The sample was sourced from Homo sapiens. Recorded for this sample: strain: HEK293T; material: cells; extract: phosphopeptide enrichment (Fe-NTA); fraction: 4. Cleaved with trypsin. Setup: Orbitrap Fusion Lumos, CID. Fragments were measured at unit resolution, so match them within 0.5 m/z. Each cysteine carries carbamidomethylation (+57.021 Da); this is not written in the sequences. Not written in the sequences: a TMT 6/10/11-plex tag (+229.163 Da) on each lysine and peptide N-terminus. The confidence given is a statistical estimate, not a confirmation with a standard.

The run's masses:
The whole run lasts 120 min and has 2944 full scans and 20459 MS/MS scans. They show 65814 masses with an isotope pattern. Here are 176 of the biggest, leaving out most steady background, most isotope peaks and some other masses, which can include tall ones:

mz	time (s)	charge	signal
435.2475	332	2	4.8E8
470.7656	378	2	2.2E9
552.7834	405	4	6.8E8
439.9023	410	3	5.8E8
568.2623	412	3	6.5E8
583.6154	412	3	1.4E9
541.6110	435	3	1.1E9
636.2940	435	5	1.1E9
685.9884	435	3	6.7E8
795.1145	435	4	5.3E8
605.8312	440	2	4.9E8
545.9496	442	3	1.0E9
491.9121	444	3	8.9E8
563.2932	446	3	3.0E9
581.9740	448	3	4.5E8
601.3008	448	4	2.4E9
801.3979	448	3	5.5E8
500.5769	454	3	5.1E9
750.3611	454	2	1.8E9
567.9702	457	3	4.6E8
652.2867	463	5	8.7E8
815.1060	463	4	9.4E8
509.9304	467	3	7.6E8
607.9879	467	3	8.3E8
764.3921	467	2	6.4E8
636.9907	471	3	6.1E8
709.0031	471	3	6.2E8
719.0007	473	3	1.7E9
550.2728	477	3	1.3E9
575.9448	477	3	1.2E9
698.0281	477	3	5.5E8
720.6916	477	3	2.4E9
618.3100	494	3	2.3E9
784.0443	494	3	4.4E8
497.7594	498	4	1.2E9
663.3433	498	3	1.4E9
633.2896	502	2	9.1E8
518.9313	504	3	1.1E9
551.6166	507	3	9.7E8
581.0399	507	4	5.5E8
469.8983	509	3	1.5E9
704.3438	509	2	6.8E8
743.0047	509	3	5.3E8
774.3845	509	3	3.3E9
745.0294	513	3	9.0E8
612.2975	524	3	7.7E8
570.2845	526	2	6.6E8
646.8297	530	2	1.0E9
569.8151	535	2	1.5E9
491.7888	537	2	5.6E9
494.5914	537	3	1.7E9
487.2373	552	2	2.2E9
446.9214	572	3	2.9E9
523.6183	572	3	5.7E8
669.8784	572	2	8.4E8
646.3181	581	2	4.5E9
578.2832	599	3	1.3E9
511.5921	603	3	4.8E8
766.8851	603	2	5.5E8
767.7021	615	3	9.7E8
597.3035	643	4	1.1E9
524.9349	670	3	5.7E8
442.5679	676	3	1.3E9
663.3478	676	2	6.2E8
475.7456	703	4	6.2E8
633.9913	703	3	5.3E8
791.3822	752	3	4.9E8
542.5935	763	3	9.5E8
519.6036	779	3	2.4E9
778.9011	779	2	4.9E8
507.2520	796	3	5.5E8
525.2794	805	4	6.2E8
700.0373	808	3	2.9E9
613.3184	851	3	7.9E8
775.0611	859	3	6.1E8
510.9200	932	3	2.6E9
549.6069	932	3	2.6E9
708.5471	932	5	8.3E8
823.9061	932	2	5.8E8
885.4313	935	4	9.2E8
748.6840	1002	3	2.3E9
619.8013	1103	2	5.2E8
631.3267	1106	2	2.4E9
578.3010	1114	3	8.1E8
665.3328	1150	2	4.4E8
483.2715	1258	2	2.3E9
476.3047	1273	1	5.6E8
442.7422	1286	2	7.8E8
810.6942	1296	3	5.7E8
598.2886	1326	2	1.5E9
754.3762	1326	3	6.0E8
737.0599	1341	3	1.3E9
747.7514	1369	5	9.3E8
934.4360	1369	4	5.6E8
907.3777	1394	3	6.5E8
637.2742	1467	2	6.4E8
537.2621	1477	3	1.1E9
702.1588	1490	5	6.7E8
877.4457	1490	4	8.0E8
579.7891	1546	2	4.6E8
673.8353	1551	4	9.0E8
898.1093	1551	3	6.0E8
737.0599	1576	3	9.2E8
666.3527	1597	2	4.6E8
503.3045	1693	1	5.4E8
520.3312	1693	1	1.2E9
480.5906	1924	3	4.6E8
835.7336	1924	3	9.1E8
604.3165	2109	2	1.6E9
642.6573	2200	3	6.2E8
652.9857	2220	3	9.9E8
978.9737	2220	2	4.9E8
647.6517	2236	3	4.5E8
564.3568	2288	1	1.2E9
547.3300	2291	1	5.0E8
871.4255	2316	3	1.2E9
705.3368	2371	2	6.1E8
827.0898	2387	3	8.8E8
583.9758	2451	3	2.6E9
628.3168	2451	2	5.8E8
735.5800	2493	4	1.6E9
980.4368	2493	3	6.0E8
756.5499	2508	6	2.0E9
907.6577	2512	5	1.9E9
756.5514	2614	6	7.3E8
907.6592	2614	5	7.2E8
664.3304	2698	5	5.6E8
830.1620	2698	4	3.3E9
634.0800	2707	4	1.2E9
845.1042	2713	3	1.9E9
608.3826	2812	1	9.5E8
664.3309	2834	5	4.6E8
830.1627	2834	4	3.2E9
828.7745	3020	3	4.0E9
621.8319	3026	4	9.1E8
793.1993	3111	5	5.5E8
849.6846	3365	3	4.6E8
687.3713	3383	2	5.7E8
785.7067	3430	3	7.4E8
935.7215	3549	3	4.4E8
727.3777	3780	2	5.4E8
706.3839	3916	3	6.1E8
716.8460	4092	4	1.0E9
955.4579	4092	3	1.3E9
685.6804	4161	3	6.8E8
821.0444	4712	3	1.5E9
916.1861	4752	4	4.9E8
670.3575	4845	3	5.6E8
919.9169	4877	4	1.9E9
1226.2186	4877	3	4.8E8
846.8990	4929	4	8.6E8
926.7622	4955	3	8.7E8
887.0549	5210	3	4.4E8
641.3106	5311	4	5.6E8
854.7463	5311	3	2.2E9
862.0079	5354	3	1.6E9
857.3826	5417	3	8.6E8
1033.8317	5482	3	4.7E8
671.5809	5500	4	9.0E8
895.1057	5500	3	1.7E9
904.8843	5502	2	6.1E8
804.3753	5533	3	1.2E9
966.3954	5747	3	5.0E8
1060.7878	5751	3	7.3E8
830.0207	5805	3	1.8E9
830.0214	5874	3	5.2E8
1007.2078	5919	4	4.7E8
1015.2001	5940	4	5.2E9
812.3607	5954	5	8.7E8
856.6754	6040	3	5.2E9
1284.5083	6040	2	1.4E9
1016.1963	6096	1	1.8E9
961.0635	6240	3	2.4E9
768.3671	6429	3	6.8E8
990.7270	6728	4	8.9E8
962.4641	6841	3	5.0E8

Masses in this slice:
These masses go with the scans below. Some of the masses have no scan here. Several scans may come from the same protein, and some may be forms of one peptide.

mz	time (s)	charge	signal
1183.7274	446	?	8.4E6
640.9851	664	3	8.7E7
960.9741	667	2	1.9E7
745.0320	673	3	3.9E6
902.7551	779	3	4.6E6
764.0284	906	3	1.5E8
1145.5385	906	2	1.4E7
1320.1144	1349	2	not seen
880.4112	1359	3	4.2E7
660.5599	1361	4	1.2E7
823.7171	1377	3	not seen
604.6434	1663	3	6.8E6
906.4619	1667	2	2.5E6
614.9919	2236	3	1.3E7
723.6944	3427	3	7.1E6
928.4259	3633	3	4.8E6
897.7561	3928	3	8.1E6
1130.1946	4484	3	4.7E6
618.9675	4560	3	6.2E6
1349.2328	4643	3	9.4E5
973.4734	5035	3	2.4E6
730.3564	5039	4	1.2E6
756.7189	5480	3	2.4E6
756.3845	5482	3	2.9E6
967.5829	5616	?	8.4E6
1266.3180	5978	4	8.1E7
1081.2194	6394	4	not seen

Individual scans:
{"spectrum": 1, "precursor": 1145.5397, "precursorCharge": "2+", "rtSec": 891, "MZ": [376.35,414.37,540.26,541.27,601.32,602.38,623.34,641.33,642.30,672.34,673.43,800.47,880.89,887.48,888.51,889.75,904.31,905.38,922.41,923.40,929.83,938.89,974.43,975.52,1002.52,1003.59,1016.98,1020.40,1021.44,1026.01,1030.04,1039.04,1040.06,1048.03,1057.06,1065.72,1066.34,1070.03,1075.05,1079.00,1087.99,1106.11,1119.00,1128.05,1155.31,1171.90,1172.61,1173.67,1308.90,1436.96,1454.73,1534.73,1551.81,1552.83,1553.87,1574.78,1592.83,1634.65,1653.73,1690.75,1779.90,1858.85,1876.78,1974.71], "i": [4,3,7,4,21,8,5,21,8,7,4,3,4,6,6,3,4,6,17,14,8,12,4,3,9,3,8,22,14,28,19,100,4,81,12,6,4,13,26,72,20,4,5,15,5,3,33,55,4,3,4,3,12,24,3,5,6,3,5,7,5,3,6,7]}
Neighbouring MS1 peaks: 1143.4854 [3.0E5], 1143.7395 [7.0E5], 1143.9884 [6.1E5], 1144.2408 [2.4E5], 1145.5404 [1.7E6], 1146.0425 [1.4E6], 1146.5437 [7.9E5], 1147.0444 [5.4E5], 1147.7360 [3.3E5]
Peptide: SPGST(+79.97)PTT(+79.97)PTSSQAPQK, less likely, 30%; alternatively SPGS(+79.97)TPTT(+79.97)PTSSQAPQK, less likely, 25%; alternatively S(+79.97)PGSTPTT(+79.97)PTSSQAPQK, less likely, 10%; alternatively SPGST(+79.97)PT(+79.97)TPTSSQAPQK, less likely, 10%
Fragment matches, taking the likeliest candidate: 1172.61 -> y9+, 1020.40 -> b8-H3PO4+, 641.33 -> b5-H3PO4+, 601.32 -> y3+, 1021.44 -> b8-H3PO4+ isotope, 1551.81 -> y12+, 938.89 -> y15++ or y16-H3PO4++, 929.83 -> y15-H2O++, 642.30 -> b5-H3PO4+ isotope, 602.38 -> y3+ isotope, 540.26 -> b4-H2O+, 672.34 -> y4+, 887.48 -> y6+, 1876.78 -> y15+, 974.43 -> y7+, 1454.73 -> y11+, 673.43 -> y4+ isotope, 376.35 -> y1+, 414.37 -> b2+, 1858.85 -> y15-H2O+, 800.47 -> y5+, 975.52 -> y7+ isotope, 1534.73 -> y12-NH3+, 1634.65 -> y13-H3PO4+

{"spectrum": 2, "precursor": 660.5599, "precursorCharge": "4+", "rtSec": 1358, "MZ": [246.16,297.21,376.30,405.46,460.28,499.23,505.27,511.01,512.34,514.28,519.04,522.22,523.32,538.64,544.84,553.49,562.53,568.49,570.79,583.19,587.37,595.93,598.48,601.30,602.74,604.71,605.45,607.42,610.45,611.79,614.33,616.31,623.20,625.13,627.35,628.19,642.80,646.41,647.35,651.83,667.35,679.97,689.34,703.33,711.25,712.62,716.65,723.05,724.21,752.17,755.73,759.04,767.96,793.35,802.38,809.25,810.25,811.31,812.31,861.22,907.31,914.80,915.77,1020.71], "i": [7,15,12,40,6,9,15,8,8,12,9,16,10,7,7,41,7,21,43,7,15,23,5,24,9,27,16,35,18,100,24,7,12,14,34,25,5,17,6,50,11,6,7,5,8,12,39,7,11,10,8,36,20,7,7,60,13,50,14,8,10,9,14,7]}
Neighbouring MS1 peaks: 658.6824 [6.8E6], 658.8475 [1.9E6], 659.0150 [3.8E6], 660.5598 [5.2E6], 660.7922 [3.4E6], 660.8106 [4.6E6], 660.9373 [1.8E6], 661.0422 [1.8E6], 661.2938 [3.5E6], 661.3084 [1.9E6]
Peptide: GGAPDPSPGATATPGAPAQPSS(+79.97)PDAR, highly likely, 95%
Fragment matches: 809.25 -> y7+, 811.31 -> b7+, 553.49 -> y10++, 405.46 -> y7++, 716.65 -> y14++, 759.04 -> b16-H2O++, 627.35 -> b5+, 614.33 -> y6-H3PO4+, 767.96 -> b16++, 646.41 -> b13-H2O++, 915.77 -> b19++, 812.31 -> b7+ isotope, 625.13 -> y5+, 810.25 -> y7+ isotope, 724.21 -> b6+, 667.35 -> y14-H3PO4++, 752.17 -> y15++, 914.80 -> y19++, 711.25 -> y7-H3PO4+, 512.34 -> b4+, 246.16 -> y2+, 802.38 -> y16++

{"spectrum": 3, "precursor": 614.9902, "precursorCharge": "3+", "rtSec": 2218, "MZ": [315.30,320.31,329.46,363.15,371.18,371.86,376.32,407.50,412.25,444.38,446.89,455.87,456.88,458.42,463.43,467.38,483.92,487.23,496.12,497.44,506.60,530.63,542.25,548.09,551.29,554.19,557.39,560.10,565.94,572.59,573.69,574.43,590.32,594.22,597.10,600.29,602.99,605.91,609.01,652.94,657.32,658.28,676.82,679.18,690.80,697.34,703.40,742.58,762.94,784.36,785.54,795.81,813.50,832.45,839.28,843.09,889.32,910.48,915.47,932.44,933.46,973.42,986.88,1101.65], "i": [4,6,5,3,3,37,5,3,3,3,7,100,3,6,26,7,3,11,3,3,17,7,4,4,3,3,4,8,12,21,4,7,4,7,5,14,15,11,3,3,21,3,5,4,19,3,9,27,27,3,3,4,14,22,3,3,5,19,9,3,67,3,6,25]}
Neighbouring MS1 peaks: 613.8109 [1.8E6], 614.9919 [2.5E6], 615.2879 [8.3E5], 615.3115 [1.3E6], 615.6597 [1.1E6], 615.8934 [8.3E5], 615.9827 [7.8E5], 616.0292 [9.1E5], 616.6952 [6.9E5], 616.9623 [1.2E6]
Peptide: PCSEETPAIS(-18.01)PSK, highly likely, 90%
Fragment matches: 455.87 -> y7++, 933.46 -> b6+, 371.86 -> y5++, 742.58 -> y5+, 463.43 -> y2+, 1101.65 -> b8+, 832.45 -> b5+, 910.48 -> y7+, 690.80 -> b11++, 506.60 -> y8++, 813.50 -> y6+, 487.23 -> b2+, 915.47 -> b6-H2O+, 703.40 -> b4+, 467.38 -> b6++, 574.43 -> b3+, 376.32 -> y1+, 407.50 -> y6++

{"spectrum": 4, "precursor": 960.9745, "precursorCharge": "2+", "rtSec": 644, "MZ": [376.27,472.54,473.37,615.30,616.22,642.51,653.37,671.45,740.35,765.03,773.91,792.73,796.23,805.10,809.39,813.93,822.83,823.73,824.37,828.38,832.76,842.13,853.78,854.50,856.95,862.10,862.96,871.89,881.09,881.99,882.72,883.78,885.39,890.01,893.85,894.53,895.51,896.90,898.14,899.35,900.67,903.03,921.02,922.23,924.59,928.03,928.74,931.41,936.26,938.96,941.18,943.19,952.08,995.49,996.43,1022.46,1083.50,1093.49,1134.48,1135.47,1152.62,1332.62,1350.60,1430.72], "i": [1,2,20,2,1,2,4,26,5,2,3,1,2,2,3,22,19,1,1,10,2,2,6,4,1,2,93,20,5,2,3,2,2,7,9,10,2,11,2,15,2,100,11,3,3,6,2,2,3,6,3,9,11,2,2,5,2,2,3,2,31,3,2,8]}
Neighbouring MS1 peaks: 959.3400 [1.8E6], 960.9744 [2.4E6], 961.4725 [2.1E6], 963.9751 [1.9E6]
Peptide: PNNSGEAPSS(+79.97)PTPK, highly likely, 95%
Fragment matches: 1152.62 -> b10-H3PO4+, 671.45 -> y4+, 473.37 -> y2+, 899.35 -> b7+, 952.08 -> p-H2O++, 828.38 -> b6+, 1430.72 -> b12-H2O+, 740.35 -> y5-H3PO4+, 1022.46 -> y7+, 653.37 -> y4-H2O+, 924.59 -> y7-H3PO4+, 1083.50 -> b9+, 1350.60 -> b12-H3PO4+, 1093.49 -> y8+, 995.49 -> y8-H3PO4+, 376.27 -> y1+

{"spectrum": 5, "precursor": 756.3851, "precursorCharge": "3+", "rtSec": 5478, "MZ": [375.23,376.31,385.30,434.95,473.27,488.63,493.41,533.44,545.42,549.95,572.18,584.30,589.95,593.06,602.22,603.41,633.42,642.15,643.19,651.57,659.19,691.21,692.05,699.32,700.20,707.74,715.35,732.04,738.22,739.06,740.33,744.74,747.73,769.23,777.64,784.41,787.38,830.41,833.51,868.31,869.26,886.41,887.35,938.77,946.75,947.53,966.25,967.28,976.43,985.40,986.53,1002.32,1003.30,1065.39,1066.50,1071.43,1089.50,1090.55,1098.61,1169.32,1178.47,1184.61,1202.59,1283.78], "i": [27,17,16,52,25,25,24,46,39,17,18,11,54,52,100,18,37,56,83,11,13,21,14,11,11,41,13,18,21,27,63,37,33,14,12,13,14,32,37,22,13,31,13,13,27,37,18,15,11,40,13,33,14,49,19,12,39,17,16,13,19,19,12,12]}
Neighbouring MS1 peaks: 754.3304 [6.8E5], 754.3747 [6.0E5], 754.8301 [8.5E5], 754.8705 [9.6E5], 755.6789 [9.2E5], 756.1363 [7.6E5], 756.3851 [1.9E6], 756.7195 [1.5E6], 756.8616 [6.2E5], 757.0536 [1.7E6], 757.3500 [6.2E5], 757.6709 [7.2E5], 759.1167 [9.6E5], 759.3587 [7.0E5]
Peptide: GVAENSVVIS(+79.97)N(+0.98)GDINLSLR, highly likely, 90%
Fragment matches: 602.22 -> y5+, 985.40 -> b8+, 833.51 -> b14++, 633.42 -> b10++, 1002.32 -> y9+, 830.41 -> y7+, 886.41 -> b7+, 946.75 -> b16++, 375.23 -> y3+, 868.31 -> b7-H2O+, 691.21 -> y12++ or b11++, 1184.61 -> y11-H3PO4+, 603.41 -> y5+ isotope, 549.95 -> b9++, 1098.61 -> b9+, 769.23 -> b6-H2O+, 787.38 -> b6+, 1003.30 -> y9+ isotope, 784.41 -> y14++ or b14-H3PO4++, 715.35 -> y6+, 986.53 -> b8+ isotope, 1169.32 -> y10+, 869.26 -> b7-H2O+ isotope, 1071.43 -> y10-H3PO4+, 584.30 -> b10-H3PO4++ or y5-H2O+, 700.20 -> b5+

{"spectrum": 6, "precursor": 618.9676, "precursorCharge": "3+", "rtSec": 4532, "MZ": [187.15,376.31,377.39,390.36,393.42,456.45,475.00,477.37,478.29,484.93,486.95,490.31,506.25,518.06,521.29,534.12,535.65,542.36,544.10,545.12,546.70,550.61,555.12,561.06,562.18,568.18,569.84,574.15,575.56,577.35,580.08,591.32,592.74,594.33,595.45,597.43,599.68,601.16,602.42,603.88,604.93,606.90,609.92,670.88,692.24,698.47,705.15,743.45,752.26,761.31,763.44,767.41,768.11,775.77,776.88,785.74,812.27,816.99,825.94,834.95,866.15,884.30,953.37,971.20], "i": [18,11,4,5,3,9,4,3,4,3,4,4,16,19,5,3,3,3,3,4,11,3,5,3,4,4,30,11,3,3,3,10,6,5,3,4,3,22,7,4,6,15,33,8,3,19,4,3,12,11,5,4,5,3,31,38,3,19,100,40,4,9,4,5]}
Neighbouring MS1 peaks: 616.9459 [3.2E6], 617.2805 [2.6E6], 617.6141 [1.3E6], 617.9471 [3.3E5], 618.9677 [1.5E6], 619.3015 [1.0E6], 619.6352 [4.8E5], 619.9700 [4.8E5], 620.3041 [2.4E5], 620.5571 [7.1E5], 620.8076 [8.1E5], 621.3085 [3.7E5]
Peptide: LIIESPSNTSS(+79.97)TEPA, less likely, 30%; alternatively LIIESPSNTSST(+79.97)EPA, less likely, 15%; alternatively LIIESPSNT(+79.97)SSTEPA, less likely, 15%; alternatively LIIESPSNTS(+79.97)STEPA, less likely, 15%
Fragment matches, taking the likeliest candidate: 825.94 -> b13-H2O++, 834.95 -> b13++, 785.74 -> b5+, 698.47 -> b4+, 187.15 -> y2+, 761.31 -> b12-H2O++, 456.45 -> b2+

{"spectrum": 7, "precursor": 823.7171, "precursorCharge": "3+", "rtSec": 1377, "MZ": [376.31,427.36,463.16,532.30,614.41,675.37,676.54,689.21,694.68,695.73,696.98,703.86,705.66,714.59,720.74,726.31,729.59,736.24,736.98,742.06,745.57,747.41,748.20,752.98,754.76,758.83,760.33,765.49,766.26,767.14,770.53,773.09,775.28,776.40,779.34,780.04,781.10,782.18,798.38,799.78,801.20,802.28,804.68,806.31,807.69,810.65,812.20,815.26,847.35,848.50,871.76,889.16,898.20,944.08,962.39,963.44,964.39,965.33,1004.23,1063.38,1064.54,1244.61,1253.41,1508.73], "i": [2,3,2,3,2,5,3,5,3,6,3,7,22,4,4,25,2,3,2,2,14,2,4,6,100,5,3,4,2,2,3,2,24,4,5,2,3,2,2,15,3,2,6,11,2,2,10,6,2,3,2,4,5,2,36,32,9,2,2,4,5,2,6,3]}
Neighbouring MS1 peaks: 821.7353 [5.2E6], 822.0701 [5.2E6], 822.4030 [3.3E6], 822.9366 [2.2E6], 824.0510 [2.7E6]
Peptide: SSATVTGEPPSYSSGSDS(+79.97)SK, less likely, 35%; alternatively SSATVTGEPPSYSSGS(+79.97)DSSK, less likely, 30%; alternatively SSATVTGEPPSYSS(+79.97)GSDSSK, less likely, 15%; alternatively SSATVTGEPPSYSSGSDSS(+79.97)K, less likely, 10%
Fragment matches, taking the likeliest candidate: 754.76 -> y12++, 962.39 -> b8+, 705.66 -> y11++ or y12-H3PO4++, 745.57 -> y12-H2O++ or y4+, 703.86 -> b12++, 675.37 -> b5+, 1063.38 -> y8+, 847.35 -> y14++

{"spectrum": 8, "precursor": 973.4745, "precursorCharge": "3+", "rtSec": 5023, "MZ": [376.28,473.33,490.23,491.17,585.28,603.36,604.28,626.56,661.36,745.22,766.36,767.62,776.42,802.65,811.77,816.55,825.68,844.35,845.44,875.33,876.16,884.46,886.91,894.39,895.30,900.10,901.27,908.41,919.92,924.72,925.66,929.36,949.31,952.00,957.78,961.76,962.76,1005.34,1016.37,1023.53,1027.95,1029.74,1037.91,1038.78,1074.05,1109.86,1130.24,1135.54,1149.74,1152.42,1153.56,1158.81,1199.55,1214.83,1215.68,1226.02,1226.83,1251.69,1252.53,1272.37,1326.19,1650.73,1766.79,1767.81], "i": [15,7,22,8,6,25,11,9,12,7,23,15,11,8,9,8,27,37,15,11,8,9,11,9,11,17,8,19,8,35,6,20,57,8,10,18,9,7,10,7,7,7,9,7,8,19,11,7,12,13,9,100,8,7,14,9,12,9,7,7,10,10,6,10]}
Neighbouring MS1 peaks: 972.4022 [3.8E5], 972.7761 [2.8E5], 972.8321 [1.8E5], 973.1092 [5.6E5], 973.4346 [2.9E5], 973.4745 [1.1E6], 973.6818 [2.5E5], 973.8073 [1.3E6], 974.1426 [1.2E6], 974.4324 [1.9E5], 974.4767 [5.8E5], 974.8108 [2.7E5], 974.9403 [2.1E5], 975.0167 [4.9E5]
Peptide: VGEETVGDNS(+79.97)PSSVVEEQYLNK, more likely than not, 80%; alternatively VGEETVGDNSPS(+79.97)SVVEEQYLNK, less likely, 10%; alternatively VGEETVGDNSPSS(+79.97)VVEEQYLNK, less likely, 10%
Fragment matches, taking the likeliest candidate: 1158.81 -> b19++, 844.35 -> b6+, 603.36 -> y3+, 766.36 -> y4+, 490.23 -> y2+, 845.44 -> b6+ isotope, 376.28 -> y1+, 1152.42 -> y7+, 895.30 -> y13++, 604.28 -> y3+ isotope, 1016.37 -> b8+, 1251.69 -> y8+, 1037.91 -> y16++, 811.77 -> y12++, 894.39 -> y5+, 1153.56 -> y7+ isotope, 491.17 -> y2+ isotope, 1199.55 -> b10-H3PO4+, 952.00 -> y14++, 1214.83 -> b20++, 1023.53 -> y6+, 1252.53 -> y8+ isotope, 473.33 -> y2-NH3+, 1027.95 -> b18-H3PO4++, 745.22 -> b5+, 1005.34 -> y6-H2O+, 1135.54 -> y7-NH3+, 1766.79 -> b15+, 585.28 -> y3-H2O+

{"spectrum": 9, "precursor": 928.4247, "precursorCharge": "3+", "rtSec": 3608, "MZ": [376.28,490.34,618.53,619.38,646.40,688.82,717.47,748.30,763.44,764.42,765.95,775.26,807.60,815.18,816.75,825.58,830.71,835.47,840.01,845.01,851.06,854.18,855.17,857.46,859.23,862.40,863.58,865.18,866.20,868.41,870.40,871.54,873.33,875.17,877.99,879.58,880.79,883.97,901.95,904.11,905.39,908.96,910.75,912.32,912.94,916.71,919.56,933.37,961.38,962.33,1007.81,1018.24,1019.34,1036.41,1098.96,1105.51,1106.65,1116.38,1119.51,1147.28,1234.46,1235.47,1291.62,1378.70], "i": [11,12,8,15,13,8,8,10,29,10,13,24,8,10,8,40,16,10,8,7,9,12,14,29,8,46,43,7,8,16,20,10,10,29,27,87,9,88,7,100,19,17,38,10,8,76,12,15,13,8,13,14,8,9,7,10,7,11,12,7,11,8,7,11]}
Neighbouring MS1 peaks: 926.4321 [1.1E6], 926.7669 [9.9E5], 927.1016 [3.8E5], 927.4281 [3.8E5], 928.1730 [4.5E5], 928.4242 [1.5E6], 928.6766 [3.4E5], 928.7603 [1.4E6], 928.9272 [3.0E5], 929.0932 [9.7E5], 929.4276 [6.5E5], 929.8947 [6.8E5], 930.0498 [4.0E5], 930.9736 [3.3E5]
Peptide: ADFTVVAGDEGSS(+79.97)TTGGSSEENK, less likely, 25%; alternatively ADFTVVAGDEGSSTT(+79.97)GGSSEENK, less likely, 25%; alternatively ADFTVVAGDEGSSTTGGS(+79.97)SEENK, less likely, 20%; alternatively ADFTVVAGDEGSST(+79.97)TGGSSEENK, less likely, 15%
Fragment matches, taking the likeliest candidate: 862.40 -> b6+, 825.58 -> b15-H3PO4++, 763.44 -> b5+, 775.26 -> y13++ or b14-H3PO4++, 905.39 -> y6-NH3+ or a7+, 619.38 -> y3+, 933.37 -> b7+, 961.38 -> y17++ or y7-H2O+, 646.40 -> b11++ or b4-H2O+, 854.18 -> b16-H3PO4++, 1119.51 -> y9-H2O+, 490.34 -> y2+, 376.28 -> y1+, 1234.46 -> b10+, 1378.70 -> b12+, 835.47 -> y5+, 1105.51 -> b9+, 764.42 -> b5+ isotope, 748.30 -> y4+, 1036.41 -> y8+, 1235.47 -> b10+ isotope, 840.01 -> y14++, 1106.65 -> b9+ isotope, 1098.96 -> b21-H3PO4++, 1291.62 -> b11+, 1147.28 -> b21++

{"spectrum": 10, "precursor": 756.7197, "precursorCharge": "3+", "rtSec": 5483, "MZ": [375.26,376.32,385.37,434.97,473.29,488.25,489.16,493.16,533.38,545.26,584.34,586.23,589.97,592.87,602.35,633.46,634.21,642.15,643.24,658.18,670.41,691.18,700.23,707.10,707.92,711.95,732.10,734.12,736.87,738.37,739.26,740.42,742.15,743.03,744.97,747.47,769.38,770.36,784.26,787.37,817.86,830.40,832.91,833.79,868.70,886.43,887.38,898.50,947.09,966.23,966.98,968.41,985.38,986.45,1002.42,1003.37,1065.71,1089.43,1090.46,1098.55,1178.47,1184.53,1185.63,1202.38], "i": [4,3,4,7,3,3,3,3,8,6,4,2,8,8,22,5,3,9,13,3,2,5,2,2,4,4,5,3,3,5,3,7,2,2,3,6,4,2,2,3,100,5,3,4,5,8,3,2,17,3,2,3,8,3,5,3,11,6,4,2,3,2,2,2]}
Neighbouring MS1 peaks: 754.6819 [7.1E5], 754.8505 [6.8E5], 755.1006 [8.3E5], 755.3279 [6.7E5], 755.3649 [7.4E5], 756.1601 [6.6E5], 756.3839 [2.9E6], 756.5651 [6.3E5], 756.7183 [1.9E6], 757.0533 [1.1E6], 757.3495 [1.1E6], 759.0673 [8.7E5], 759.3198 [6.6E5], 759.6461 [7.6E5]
Peptide: GVAENSVVIS(+79.97)N(+0.98)GDINLSLR with an M+1 precursor, highly likely, 90%
Fragment matches: 602.35 -> y5+, 947.09 -> b16++, 886.43 -> b7+, 985.38 -> b8+ or y9-NH3+, 592.87 -> y11-H3PO4++, 1002.42 -> y9+, 830.40 -> y7+, 375.26 -> y3+, 769.38 -> b6-H2O+, 1003.37 -> y9+ isotope, 488.25 -> y4+, 787.37 -> b6+, 670.41 -> b12-H3PO4++, 1184.53 -> y11-H3PO4+, 700.23 -> b5+, 586.23 -> b4+, 1098.55 -> b9+, 1185.63 -> y11-H3PO4+ isotope

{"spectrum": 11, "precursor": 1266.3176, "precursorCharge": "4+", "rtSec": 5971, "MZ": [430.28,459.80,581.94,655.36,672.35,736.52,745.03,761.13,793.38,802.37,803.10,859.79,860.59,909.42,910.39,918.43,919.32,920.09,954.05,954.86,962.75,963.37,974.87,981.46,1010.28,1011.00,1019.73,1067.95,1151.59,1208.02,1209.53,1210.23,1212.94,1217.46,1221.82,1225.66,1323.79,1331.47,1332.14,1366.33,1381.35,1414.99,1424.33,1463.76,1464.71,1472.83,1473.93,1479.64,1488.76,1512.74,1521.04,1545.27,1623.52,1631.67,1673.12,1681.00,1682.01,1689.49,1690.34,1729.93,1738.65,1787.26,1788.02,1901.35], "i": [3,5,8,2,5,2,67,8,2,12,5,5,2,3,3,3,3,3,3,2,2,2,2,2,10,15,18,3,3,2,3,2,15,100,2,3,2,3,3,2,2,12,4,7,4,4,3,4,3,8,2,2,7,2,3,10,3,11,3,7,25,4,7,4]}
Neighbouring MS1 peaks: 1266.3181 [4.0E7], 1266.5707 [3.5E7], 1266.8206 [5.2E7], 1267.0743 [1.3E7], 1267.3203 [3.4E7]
Peptide: AEPPKPEVVDSTESIPVS(+79.97)DEDS(+79.97)DAMVDDPNDEDFVPFRPR with an M+1 precursor, less likely, 35%; alternatively AEPPKPEVVDS(+79.97)TESIPVSDEDS(+79.97)DAMVDDPNDEDFVPFRPR with an M+1 precursor, less likely, 25%; alternatively AEPPKPEVVDSTES(+79.97)IPVSDEDS(+79.97)DAMVDDPNDEDFVPFRPR with an M+1 precursor, less likely, 15%; alternatively AEPPKPEVVDST(+79.97)ESIPVSDEDS(+79.97)DAMVDDPNDEDFVPFRPR with an M+1 precursor, less likely, 10%
Fragment matches, taking the likeliest candidate: 745.03 -> y12++, 1738.65 -> b28-H3PO4++, 1019.73 -> b15++, 802.37 -> y13++, 1010.28 -> y17++, 1681.00 -> b27-H3PO4++ or a12+, 581.94 -> y9++, 761.13 -> b10++, 1623.52 -> b26-H3PO4++, 1729.93 -> b27++, 672.35 -> y5+, 459.80 -> y7++, 1472.83 -> b23-H3PO4++, 1901.35 -> b31-H3PO4++, 430.28 -> b2+, 1151.59 -> y19++, 909.42 -> y15++, 918.43 -> y7+, 1488.76 -> y12+, 1521.04 -> b10+, 655.36 -> y5-NH3+, 981.46 -> b5+

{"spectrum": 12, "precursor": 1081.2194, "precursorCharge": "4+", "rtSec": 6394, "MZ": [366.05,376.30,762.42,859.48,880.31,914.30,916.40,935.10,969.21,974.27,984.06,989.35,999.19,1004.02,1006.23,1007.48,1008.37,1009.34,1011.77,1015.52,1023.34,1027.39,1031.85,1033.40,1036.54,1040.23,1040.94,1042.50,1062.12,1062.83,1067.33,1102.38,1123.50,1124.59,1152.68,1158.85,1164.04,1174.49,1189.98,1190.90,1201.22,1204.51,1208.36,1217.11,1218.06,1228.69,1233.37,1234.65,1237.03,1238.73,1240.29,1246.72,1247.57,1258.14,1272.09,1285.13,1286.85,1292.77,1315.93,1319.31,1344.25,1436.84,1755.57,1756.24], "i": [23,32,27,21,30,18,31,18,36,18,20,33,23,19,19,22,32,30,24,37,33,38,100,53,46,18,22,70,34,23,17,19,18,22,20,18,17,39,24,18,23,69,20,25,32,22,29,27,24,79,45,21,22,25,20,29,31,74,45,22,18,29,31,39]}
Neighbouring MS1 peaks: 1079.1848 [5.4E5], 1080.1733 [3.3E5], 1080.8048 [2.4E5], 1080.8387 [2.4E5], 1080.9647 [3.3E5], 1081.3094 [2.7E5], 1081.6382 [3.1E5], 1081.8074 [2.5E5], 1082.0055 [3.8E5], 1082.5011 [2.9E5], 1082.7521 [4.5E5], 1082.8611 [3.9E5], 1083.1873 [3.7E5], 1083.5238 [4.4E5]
Peptide: not identified

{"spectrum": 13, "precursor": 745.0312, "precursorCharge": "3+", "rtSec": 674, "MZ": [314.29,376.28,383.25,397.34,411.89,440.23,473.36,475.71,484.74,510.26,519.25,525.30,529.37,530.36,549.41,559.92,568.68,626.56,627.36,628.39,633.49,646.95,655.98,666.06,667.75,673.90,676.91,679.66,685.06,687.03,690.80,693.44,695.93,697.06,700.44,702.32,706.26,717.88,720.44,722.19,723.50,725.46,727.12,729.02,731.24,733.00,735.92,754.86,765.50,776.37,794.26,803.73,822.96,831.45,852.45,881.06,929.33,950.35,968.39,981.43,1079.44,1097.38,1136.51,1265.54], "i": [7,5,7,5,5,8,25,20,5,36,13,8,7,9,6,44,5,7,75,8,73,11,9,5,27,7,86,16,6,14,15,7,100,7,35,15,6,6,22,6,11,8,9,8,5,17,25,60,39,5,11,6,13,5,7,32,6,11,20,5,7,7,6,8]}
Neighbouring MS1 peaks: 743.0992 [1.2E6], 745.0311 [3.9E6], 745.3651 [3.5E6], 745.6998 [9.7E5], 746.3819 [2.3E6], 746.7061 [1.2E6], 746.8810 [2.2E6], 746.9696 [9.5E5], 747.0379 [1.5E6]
Peptide: AHSPAEGASVESSS(+79.97)PGPK, almost certain, 98%
Fragment matches: 676.91 -> b12++, 627.36 -> y4+, 633.49 -> b11++, 754.86 -> b14-H3PO4++, 559.92 -> b10-H2O++, 510.26 -> b9-H2O++, 881.06 -> b16++, 667.75 -> b12-H2O++, 473.36 -> y2+, 720.44 -> b13++, 968.39 -> y7+, 475.71 -> b8++, 519.25 -> b9++, 794.26 -> y5+, 950.35 -> b8+ or y7-H2O+, 530.36 -> y3+, 440.23 -> b7++, 1265.54 -> b11+, 525.30 -> b3+, 628.39 -> y4+ isotope, 693.44 -> b5+, 314.29 -> y4++, 1079.44 -> y8-H2O+, 1097.38 -> y8+, 852.45 -> b15++, 706.26 -> y12++, 1136.51 -> b10+, 929.33 -> b17++, 484.74 -> y7++, 568.68 -> b10++, 411.89 -> b6++, 776.37 -> y5-H2O+, 376.28 -> y1+

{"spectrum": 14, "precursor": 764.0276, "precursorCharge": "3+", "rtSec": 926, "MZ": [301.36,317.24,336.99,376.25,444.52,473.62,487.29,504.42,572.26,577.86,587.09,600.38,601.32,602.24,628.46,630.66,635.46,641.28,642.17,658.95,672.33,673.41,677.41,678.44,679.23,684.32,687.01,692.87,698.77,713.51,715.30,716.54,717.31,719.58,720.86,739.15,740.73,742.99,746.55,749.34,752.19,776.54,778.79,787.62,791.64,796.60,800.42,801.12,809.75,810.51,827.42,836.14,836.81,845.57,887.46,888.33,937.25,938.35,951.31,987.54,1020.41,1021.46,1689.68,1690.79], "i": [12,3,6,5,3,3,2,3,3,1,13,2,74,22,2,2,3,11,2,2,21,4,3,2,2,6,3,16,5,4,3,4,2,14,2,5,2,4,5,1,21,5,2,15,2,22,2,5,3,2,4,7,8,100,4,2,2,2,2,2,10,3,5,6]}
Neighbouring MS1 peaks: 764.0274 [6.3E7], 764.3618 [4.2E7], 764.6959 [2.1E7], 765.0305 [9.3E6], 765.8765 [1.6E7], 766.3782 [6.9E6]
Peptide: SPGST(+79.97)PTT(+79.97)PTSSQAPQK, about even, 40%; alternatively SPGS(+79.97)TPTT(+79.97)PTSSQAPQK, less likely, 35%; alternatively SPGST(+79.97)PTTPTS(+79.97)SQAPQK, less likely, 5%
Fragment matches, taking the likeliest candidate: 845.57 -> b14++, 601.32 -> y3+, 796.60 -> b14-H3PO4++, 602.24 -> y3+ isotope, 672.33 -> y4+, 719.58 -> y11-NH3++, 587.09 -> y9++, 301.36 -> y3++, 641.28 -> b5-H3PO4+, 1020.41 -> b8-H3PO4+, 1690.79 -> b14+ isotope, 776.54 -> y12++, 376.25 -> y1+, 739.15 -> b5+, 1689.68 -> b14+, 887.46 -> y6+, 673.41 -> y4+ isotope, 504.42 -> y2+, 677.41 -> y10++, 1021.46 -> b8-H3PO4+ isotope, 317.24 -> b1+, 809.75 -> b13++, 642.17 -> b5-H3PO4+ isotope, 937.25 -> b7+, 628.46 -> y10-H3PO4++, 658.95 -> b10++, 800.42 -> y5+, 888.33 -> y6+ isotope

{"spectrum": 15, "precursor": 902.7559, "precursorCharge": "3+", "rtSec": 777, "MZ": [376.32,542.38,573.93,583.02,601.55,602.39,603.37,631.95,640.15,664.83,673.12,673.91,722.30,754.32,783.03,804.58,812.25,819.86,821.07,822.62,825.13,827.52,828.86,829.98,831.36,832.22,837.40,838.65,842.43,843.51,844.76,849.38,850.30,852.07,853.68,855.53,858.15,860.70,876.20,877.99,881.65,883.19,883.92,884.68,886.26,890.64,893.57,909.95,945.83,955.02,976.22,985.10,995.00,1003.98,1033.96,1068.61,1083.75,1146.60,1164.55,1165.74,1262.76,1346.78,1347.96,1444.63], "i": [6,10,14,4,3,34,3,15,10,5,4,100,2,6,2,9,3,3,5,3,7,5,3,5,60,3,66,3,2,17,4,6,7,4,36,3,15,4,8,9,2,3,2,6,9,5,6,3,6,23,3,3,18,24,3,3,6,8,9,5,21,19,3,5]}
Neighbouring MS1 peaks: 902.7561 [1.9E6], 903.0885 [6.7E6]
Peptide: GHTDTEGRPPS(+79.97)PPPTST(+79.97)PEK, more likely than not, 70%; alternatively GHTDTEGRPPS(+79.97)PPPT(+79.97)STPEK, less likely, 10%; alternatively GHTDTEGRPPS(+79.97)PPPTS(+79.97)TPEK, less likely, 5%
Fragment matches, taking the likeliest candidate: 673.91 -> b11-H3PO4++, 602.39 -> y3+, 1003.98 -> b17-H3PO4++, 1262.76 -> y9+, 1346.78 -> b11-H3PO4+, 631.95 -> y9++, 640.15 -> b4+, 542.38 -> b8++, 1164.55 -> y9-H3PO4+, 376.32 -> y1+, 890.64 -> y13++, 1444.63 -> b11+, 583.02 -> y9-H3PO4++, 603.37 -> y3+ isotope, 985.10 -> y16-H3PO4++, 1033.96 -> y16++, 1068.61 -> y7+, 1347.96 -> b11-H3PO4+ isotope

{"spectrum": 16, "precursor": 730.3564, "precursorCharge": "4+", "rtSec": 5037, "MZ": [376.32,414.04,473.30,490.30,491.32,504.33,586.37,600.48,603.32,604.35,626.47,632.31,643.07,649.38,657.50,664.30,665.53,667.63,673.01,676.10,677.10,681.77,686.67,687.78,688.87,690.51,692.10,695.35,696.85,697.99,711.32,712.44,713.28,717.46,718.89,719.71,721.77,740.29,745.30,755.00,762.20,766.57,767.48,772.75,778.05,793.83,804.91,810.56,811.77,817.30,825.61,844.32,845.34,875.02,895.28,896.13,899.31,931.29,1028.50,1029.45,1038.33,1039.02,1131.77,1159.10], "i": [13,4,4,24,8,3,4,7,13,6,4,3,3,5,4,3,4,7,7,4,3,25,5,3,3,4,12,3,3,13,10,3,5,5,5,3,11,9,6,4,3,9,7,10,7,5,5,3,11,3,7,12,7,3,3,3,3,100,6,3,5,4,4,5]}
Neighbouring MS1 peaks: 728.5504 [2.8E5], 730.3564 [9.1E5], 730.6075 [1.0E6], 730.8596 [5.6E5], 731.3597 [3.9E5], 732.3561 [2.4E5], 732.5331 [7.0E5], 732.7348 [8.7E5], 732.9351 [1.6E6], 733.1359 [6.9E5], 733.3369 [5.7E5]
Peptide: VGEETVGDNS(+79.97)PSSVVEEQYLNK, highly likely, 85%
Fragment matches: 490.30 -> y2+, 376.32 -> y1+, 603.32 -> y3+, 697.99 -> b11++, 692.10 -> b12-H3PO4++, 844.32 -> b6+, 811.77 -> y12++, 766.57 -> y4+, 491.32 -> y2+ isotope, 845.34 -> b6+ isotope, 604.35 -> y3+ isotope, 745.30 -> b5+

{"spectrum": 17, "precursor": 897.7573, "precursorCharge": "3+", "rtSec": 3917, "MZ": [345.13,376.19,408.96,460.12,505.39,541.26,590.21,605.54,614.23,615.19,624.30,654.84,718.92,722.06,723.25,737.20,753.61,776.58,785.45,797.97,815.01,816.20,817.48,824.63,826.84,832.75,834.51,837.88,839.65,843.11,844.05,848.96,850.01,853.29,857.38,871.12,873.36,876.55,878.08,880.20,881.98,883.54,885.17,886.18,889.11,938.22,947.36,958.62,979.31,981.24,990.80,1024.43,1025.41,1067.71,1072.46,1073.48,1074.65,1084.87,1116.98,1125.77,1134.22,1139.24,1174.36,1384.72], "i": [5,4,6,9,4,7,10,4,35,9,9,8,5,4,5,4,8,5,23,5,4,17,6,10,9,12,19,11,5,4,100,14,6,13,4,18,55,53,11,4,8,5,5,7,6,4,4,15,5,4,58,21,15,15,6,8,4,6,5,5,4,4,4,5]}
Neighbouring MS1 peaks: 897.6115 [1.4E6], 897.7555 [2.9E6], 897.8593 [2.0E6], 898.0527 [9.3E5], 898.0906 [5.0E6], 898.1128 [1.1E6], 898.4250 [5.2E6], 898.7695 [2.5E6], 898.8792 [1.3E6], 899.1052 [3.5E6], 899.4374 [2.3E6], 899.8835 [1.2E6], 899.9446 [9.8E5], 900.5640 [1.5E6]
Peptide: DDAT(+79.97)PVRDEPM(+15.99)DAESITFK, almost certain, 99%
Fragment matches: 990.80 -> y15++, 614.23 -> b4-H3PO4+, 785.45 -> b12-H3PO4++, 1024.43 -> y7+, 834.51 -> b12++, 1067.71 -> y17-H3PO4++, 1025.41 -> y7+ isotope, 824.63 -> y5+, 590.21 -> b8++, 460.12 -> b2+, 615.19 -> b4-H3PO4+ isotope, 624.30 -> y3+, 541.26 -> b8-H3PO4++, 1084.87 -> b17++, 885.17 -> b14-H3PO4++, 345.13 -> b1+, 376.19 -> y1+

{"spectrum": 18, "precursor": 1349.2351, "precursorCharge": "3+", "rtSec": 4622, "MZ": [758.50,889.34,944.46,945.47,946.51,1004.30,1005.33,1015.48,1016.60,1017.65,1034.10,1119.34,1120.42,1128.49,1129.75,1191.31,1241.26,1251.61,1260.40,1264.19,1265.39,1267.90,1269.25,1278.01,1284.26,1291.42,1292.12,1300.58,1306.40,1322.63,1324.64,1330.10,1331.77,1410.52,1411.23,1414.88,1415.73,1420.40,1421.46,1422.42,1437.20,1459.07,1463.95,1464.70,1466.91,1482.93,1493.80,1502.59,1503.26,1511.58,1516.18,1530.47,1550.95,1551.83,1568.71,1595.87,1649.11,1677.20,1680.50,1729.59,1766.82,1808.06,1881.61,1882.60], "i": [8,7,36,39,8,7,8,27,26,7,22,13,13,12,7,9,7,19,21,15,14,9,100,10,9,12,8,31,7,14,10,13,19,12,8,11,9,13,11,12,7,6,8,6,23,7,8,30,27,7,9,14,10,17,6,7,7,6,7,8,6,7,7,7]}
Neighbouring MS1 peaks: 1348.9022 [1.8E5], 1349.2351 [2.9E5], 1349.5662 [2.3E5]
Peptide: ASQ(+0.98)EEDDDADDFES(+79.97)DYEEESYHLAPEEVNK with an M+1 precursor, about even, 40%; alternatively ASQEEDDDADDFES(+79.97)DYEEESYHLAPEEVNK with an M+2 precursor, less likely, 30%; alternatively ASQEEDDDADDFESDYEEES(+79.97)YHLAPEEVNK with an M+2 precursor, less likely, 10%; alternatively ASQEEDDDADDFES(+79.97)DYEEESYHLAPEEVN(+0.98)K with an M+1 precursor, less likely, 5%
Fragment matches, taking the likeliest candidate: 944.46 -> y6+, 1015.48 -> y7+, 1260.40 -> b20-H3PO4++, 1128.49 -> y8+, 1550.95 -> b24++ or b25-H3PO4++, 1005.33 -> b7+, 758.50 -> y11++, 1729.59 -> b28-H3PO4++, 1680.50 -> b13-NH3+, 1881.61 -> b15-H3PO4+, 1882.60 -> b15-H3PO4+ isotope, 1306.40 -> b10+, 1511.58 -> y23-H2O++, 1459.07 -> b22++

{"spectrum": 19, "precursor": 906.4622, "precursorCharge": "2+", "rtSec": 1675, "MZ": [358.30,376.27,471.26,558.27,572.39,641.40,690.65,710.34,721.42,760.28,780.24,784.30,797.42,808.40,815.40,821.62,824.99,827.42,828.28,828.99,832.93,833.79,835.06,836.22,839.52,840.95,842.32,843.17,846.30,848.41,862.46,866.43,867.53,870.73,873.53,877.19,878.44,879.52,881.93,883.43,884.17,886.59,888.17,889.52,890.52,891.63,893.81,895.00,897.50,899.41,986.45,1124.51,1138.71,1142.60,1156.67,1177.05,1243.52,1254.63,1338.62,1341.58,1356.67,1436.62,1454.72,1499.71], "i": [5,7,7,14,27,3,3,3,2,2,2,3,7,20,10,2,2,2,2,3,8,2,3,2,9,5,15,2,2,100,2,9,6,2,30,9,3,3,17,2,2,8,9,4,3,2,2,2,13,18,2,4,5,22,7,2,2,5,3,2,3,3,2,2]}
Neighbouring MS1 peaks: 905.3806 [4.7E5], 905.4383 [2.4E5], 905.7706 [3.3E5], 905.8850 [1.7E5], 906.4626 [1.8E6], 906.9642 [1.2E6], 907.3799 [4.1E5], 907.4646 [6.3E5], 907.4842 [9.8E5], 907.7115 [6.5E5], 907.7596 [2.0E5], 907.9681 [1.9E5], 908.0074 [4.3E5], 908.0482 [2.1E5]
Peptide: QLSPEDSSS(+79.97)PVK, highly likely, 95%
Fragment matches: 572.39 -> y3+, 1142.60 -> b9-H3PO4+, 808.40 -> y5-H2O+, 899.41 -> b6+, 558.27 -> b3+, 897.50 -> p-H2O++, 815.40 -> y6-H3PO4+, 376.27 -> y1+, 471.26 -> b2+, 1156.67 -> y9-H3PO4+, 1254.63 -> y9+, 1436.62 -> b11+, 1338.62 -> b11-H3PO4+, 641.40 -> y4-H3PO4+, 1356.67 -> y11-H3PO4+, 784.30 -> b5+, 986.45 -> b7+

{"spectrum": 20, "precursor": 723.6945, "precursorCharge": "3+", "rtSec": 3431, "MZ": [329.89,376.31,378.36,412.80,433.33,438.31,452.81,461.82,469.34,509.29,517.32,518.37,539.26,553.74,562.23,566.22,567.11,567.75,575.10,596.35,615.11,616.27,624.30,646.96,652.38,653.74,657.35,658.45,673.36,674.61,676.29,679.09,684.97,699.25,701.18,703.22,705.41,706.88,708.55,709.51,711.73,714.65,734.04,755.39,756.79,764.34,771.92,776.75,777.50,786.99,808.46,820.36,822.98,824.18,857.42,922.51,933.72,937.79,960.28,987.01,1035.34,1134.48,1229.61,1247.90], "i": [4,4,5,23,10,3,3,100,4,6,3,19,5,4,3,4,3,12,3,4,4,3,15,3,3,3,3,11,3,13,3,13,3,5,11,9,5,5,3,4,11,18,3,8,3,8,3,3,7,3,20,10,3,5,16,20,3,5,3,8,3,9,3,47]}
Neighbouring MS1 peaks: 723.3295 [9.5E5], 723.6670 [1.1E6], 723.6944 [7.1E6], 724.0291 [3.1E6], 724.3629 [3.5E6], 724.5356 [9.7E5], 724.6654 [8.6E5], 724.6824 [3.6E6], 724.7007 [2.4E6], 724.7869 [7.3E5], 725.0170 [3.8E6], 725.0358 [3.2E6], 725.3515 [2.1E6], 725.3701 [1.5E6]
Peptide: GAPSS(+79.97)PATGVLPS(+79.97)PQGK, more likely than not, 75%; alternatively GAPS(+79.97)SPATGVLPS(+79.97)PQGK, less likely, 20%
Fragment matches, taking the likeliest candidate: 461.82 -> y6++, 1247.90 -> b11+, 412.80 -> y6-H3PO4++, 808.46 -> y5-NH3+, 922.51 -> y6+, 518.37 -> b9++ or y7++, 624.30 -> b11++ or b12-H3PO4++, 567.75 -> b10++ or y8++, 658.45 -> y4+, 433.33 -> y2+, 820.36 -> b15-H3PO4++, 1134.48 -> b10+ or y8+, 376.31 -> y1+, 596.35 -> y9++, 709.51 -> b5+, 646.96 -> y10++, 708.55 -> b6-H3PO4+, 1229.61 -> b11-H2O+

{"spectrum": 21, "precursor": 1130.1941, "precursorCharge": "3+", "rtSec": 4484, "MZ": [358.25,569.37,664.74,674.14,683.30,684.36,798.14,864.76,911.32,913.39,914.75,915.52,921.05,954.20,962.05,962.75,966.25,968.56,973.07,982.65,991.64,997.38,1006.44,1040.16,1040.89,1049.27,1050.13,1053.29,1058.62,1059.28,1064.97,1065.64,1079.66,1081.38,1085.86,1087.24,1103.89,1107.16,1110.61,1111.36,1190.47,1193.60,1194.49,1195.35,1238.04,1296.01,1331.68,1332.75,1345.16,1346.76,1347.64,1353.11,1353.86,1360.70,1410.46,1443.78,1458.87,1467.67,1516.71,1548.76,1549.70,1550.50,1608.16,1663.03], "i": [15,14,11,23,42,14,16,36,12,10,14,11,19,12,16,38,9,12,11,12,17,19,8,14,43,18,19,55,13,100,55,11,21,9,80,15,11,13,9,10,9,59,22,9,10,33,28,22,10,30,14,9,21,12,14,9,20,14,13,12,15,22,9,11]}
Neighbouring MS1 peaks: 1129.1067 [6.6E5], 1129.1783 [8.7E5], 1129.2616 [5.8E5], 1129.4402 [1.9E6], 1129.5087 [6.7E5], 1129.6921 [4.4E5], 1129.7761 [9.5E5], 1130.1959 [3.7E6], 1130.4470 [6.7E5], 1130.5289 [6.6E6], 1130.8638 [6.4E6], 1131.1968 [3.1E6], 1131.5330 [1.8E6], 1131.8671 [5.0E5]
Peptide: QPPGTQQSHSS(+79.97)PGEITSS(+79.97)PQGLDNPALLR, about even, 55%; alternatively QPPGTQQSHS(+79.97)SPGEITSS(+79.97)PQGLDNPALLR, less likely, 15%; alternatively QPPGTQQSHSS(+79.97)PGEITS(+79.97)SPQGLDNPALLR, less likely, 10%
Fragment matches, taking the likeliest candidate: 1193.60 -> y11+, 1053.29 -> b8+, 683.30 -> y6+, 962.75 -> b16-H2O++ or b16-NH3++, 864.76 -> b14++, 1296.01 -> b22++, 1194.49 -> y11+ isotope, 1353.86 -> b23++, 921.05 -> b15++, 798.14 -> y7+, 358.25 -> b1+, 1467.67 -> y27++, 569.37 -> y5+, 684.36 -> y6+ isotope, 1360.70 -> y12+, 968.56 -> y9+, 911.32 -> y8+, 1548.76 -> y14+, 973.07 -> y18++, 1190.47 -> b9+ or b21-H3PO4++, 1608.16 -> b28++, 966.25 -> b7+ or b17-H3PO4++, 1443.78 -> b12-H3PO4+

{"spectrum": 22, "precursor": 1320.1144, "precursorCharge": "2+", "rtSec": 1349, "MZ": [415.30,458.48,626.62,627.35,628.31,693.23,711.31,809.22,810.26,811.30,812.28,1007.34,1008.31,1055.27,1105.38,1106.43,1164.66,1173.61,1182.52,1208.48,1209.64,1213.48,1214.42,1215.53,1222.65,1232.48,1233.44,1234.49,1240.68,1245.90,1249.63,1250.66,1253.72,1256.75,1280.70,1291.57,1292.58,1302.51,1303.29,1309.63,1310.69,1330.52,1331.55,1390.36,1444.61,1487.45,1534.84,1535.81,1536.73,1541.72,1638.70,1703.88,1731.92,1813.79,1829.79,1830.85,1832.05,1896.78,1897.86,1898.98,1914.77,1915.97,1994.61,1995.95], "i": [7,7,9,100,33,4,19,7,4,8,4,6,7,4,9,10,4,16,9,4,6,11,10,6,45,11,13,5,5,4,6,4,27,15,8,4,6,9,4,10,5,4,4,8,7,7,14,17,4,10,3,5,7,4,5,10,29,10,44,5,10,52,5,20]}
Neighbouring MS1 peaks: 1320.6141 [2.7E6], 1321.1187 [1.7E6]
Same neutral mass as scan 2, at another charge and at about the same time. Recurring here: scan 2's b5+, b7+ and y7+.
Peptide: GGAPDPSPGATATPGAPAQPSS(+79.97)PDAR, more likely than not, 75%; alternatively GGAPDPSPGATATPGAPAQPS(+79.97)SPDAR, less likely, 15%
Fragment matches, taking the likeliest candidate: 627.35 -> b5+, 1915.97 -> y20+, 1897.86 -> y20-H2O+, 628.31 -> b5+ isotope, 1995.95 -> y21-NH3+, 711.31 -> y7-H3PO4+, 1534.84 -> b16+, 1233.44 -> y12+, 1232.48 -> y13-H3PO4+, 1309.63 -> b13+, 1830.85 -> b19+, 1914.77 -> y21-H3PO4+, 1105.38 -> y10+, 811.30 -> b7+, 1731.92 -> y18+, 1008.31 -> y9+, 415.30 -> b3+, 809.22 -> y7+, 1007.34 -> y10-H3PO4+, 1898.98 -> y20-H2O+ isotope, 1234.49 -> y12+ isotope, 1310.69 -> b13+ isotope, 1208.48 -> b12+, 1291.57 -> b13-H2O+, 812.28 -> b7+ isotope, 1331.55 -> y13+ isotope, 1330.52 -> y13+, 810.26 -> y7+ isotope, 1813.79 -> b19-NH3+

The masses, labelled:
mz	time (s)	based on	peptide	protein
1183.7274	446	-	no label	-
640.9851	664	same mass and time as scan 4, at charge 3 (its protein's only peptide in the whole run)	PNNSGEAPSS(+79.97)PTPK	LIG3 (rests on one peptide)
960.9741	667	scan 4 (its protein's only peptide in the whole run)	PNNSGEAPSS(+79.97)PTPK	LIG3 (rests on one peptide)
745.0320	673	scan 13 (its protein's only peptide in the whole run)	AHSPAEGASVESSS(+79.97)PGPK	FLCN (rests on one peptide)
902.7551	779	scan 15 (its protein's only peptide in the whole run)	GHTDTEGRPPS(+79.97)PPPTST(+79.97)PEK (site uncertain)	HSF1 (rests on one peptide)
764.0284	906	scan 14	SPGST(+79.97)PTT(+79.97)PTSSQAPQK (site uncertain)	NUP214
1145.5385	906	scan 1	SPGST(+79.97)PTT(+79.97)PTSSQAPQK (only a guess)	NUP214, if the peptide is right
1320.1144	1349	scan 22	GGAPDPSPGATATPGAPAQPSS(+79.97)PDAR (site uncertain)	ZBTB7A
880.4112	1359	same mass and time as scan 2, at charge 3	GGAPDPSPGATATPGAPAQPSS(+79.97)PDAR	ZBTB7A
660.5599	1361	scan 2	GGAPDPSPGATATPGAPAQPSS(+79.97)PDAR	ZBTB7A
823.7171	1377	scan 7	SSATVTGEPPSYSSGSDS(+79.97)SK (site uncertain)	NUP214
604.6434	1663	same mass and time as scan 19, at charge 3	QLSPEDSSS(+79.97)PVK	EME1
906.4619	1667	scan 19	QLSPEDSSS(+79.97)PVK	EME1
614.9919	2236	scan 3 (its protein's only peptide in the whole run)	PCSEETPAIS(-18.01)PSK	DUT (rests on one peptide)
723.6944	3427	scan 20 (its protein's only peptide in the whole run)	GAPSS(+79.97)PATGVLPS(+79.97)PQGK (site uncertain)	NUP188 (rests on one peptide)
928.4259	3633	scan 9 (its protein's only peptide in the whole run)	ADFTVVAGDEGSS(+79.97)TTGGSSEENK (site uncertain)	LIG3 (rests on one peptide)
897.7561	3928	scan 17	DDAT(+79.97)PVRDEPM(+15.99)DAESITFK	RBBP6
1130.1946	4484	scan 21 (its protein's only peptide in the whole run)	QPPGTQQSHSS(+79.97)PGEITSS(+79.97)PQGLDNPALLR (uncertain)	DDI2, if the peptide is right (rests on one peptide)
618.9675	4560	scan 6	LIIESPSNTSS(+79.97)TEPA (only a guess)	COIL, if the peptide is right
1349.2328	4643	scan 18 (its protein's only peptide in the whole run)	ASQ(+0.98)EEDDDADDFES(+79.97)DYEEESYHLAPEEVNK with an M+1 precursor (modification uncertain)	BDP1 (rests on one peptide)
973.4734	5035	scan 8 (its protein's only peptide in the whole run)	VGEETVGDNS(+79.97)PSSVVEEQYLNK (site uncertain)	BDP1 (rests on one peptide)
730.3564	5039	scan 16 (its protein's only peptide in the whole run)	VGEETVGDNS(+79.97)PSSVVEEQYLNK	BDP1 (rests on one peptide)
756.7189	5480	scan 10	GVAENSVVIS(+79.97)N(+0.98)GDINLSLR with an M+1 precursor	COIL
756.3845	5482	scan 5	GVAENSVVIS(+79.97)N(+0.98)GDINLSLR	COIL
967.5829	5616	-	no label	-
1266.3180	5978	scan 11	AEPPKPEVVDSTESIPVS(+79.97)DEDS(+79.97)DAMVDDPNDEDFVPFRPR with an M+1 precursor (site uncertain)	ZMYM3
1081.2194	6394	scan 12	no label	-

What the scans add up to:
- Scans 4 and 9: 2 peptides of DNA ligase 3 (LIG3, P49916). These scans cover residues 233-246 and 836-858 of its 1009 residues.
- Scans 7 and 14: 2 peptides of Nuclear pore complex protein Nup214 (NUP214, P35658). These scans cover residues 430-446 and 491-510 of its 2090 residues. Scan 1 may belong here too.
- Scans 8, 16 and 18: 2 peptides of Transcription factor TFIIIB component B'' homolog (BDP1, A6H8Y1). These scans cover residues 1772-1793 and 1870-1899 of its 2624 residues.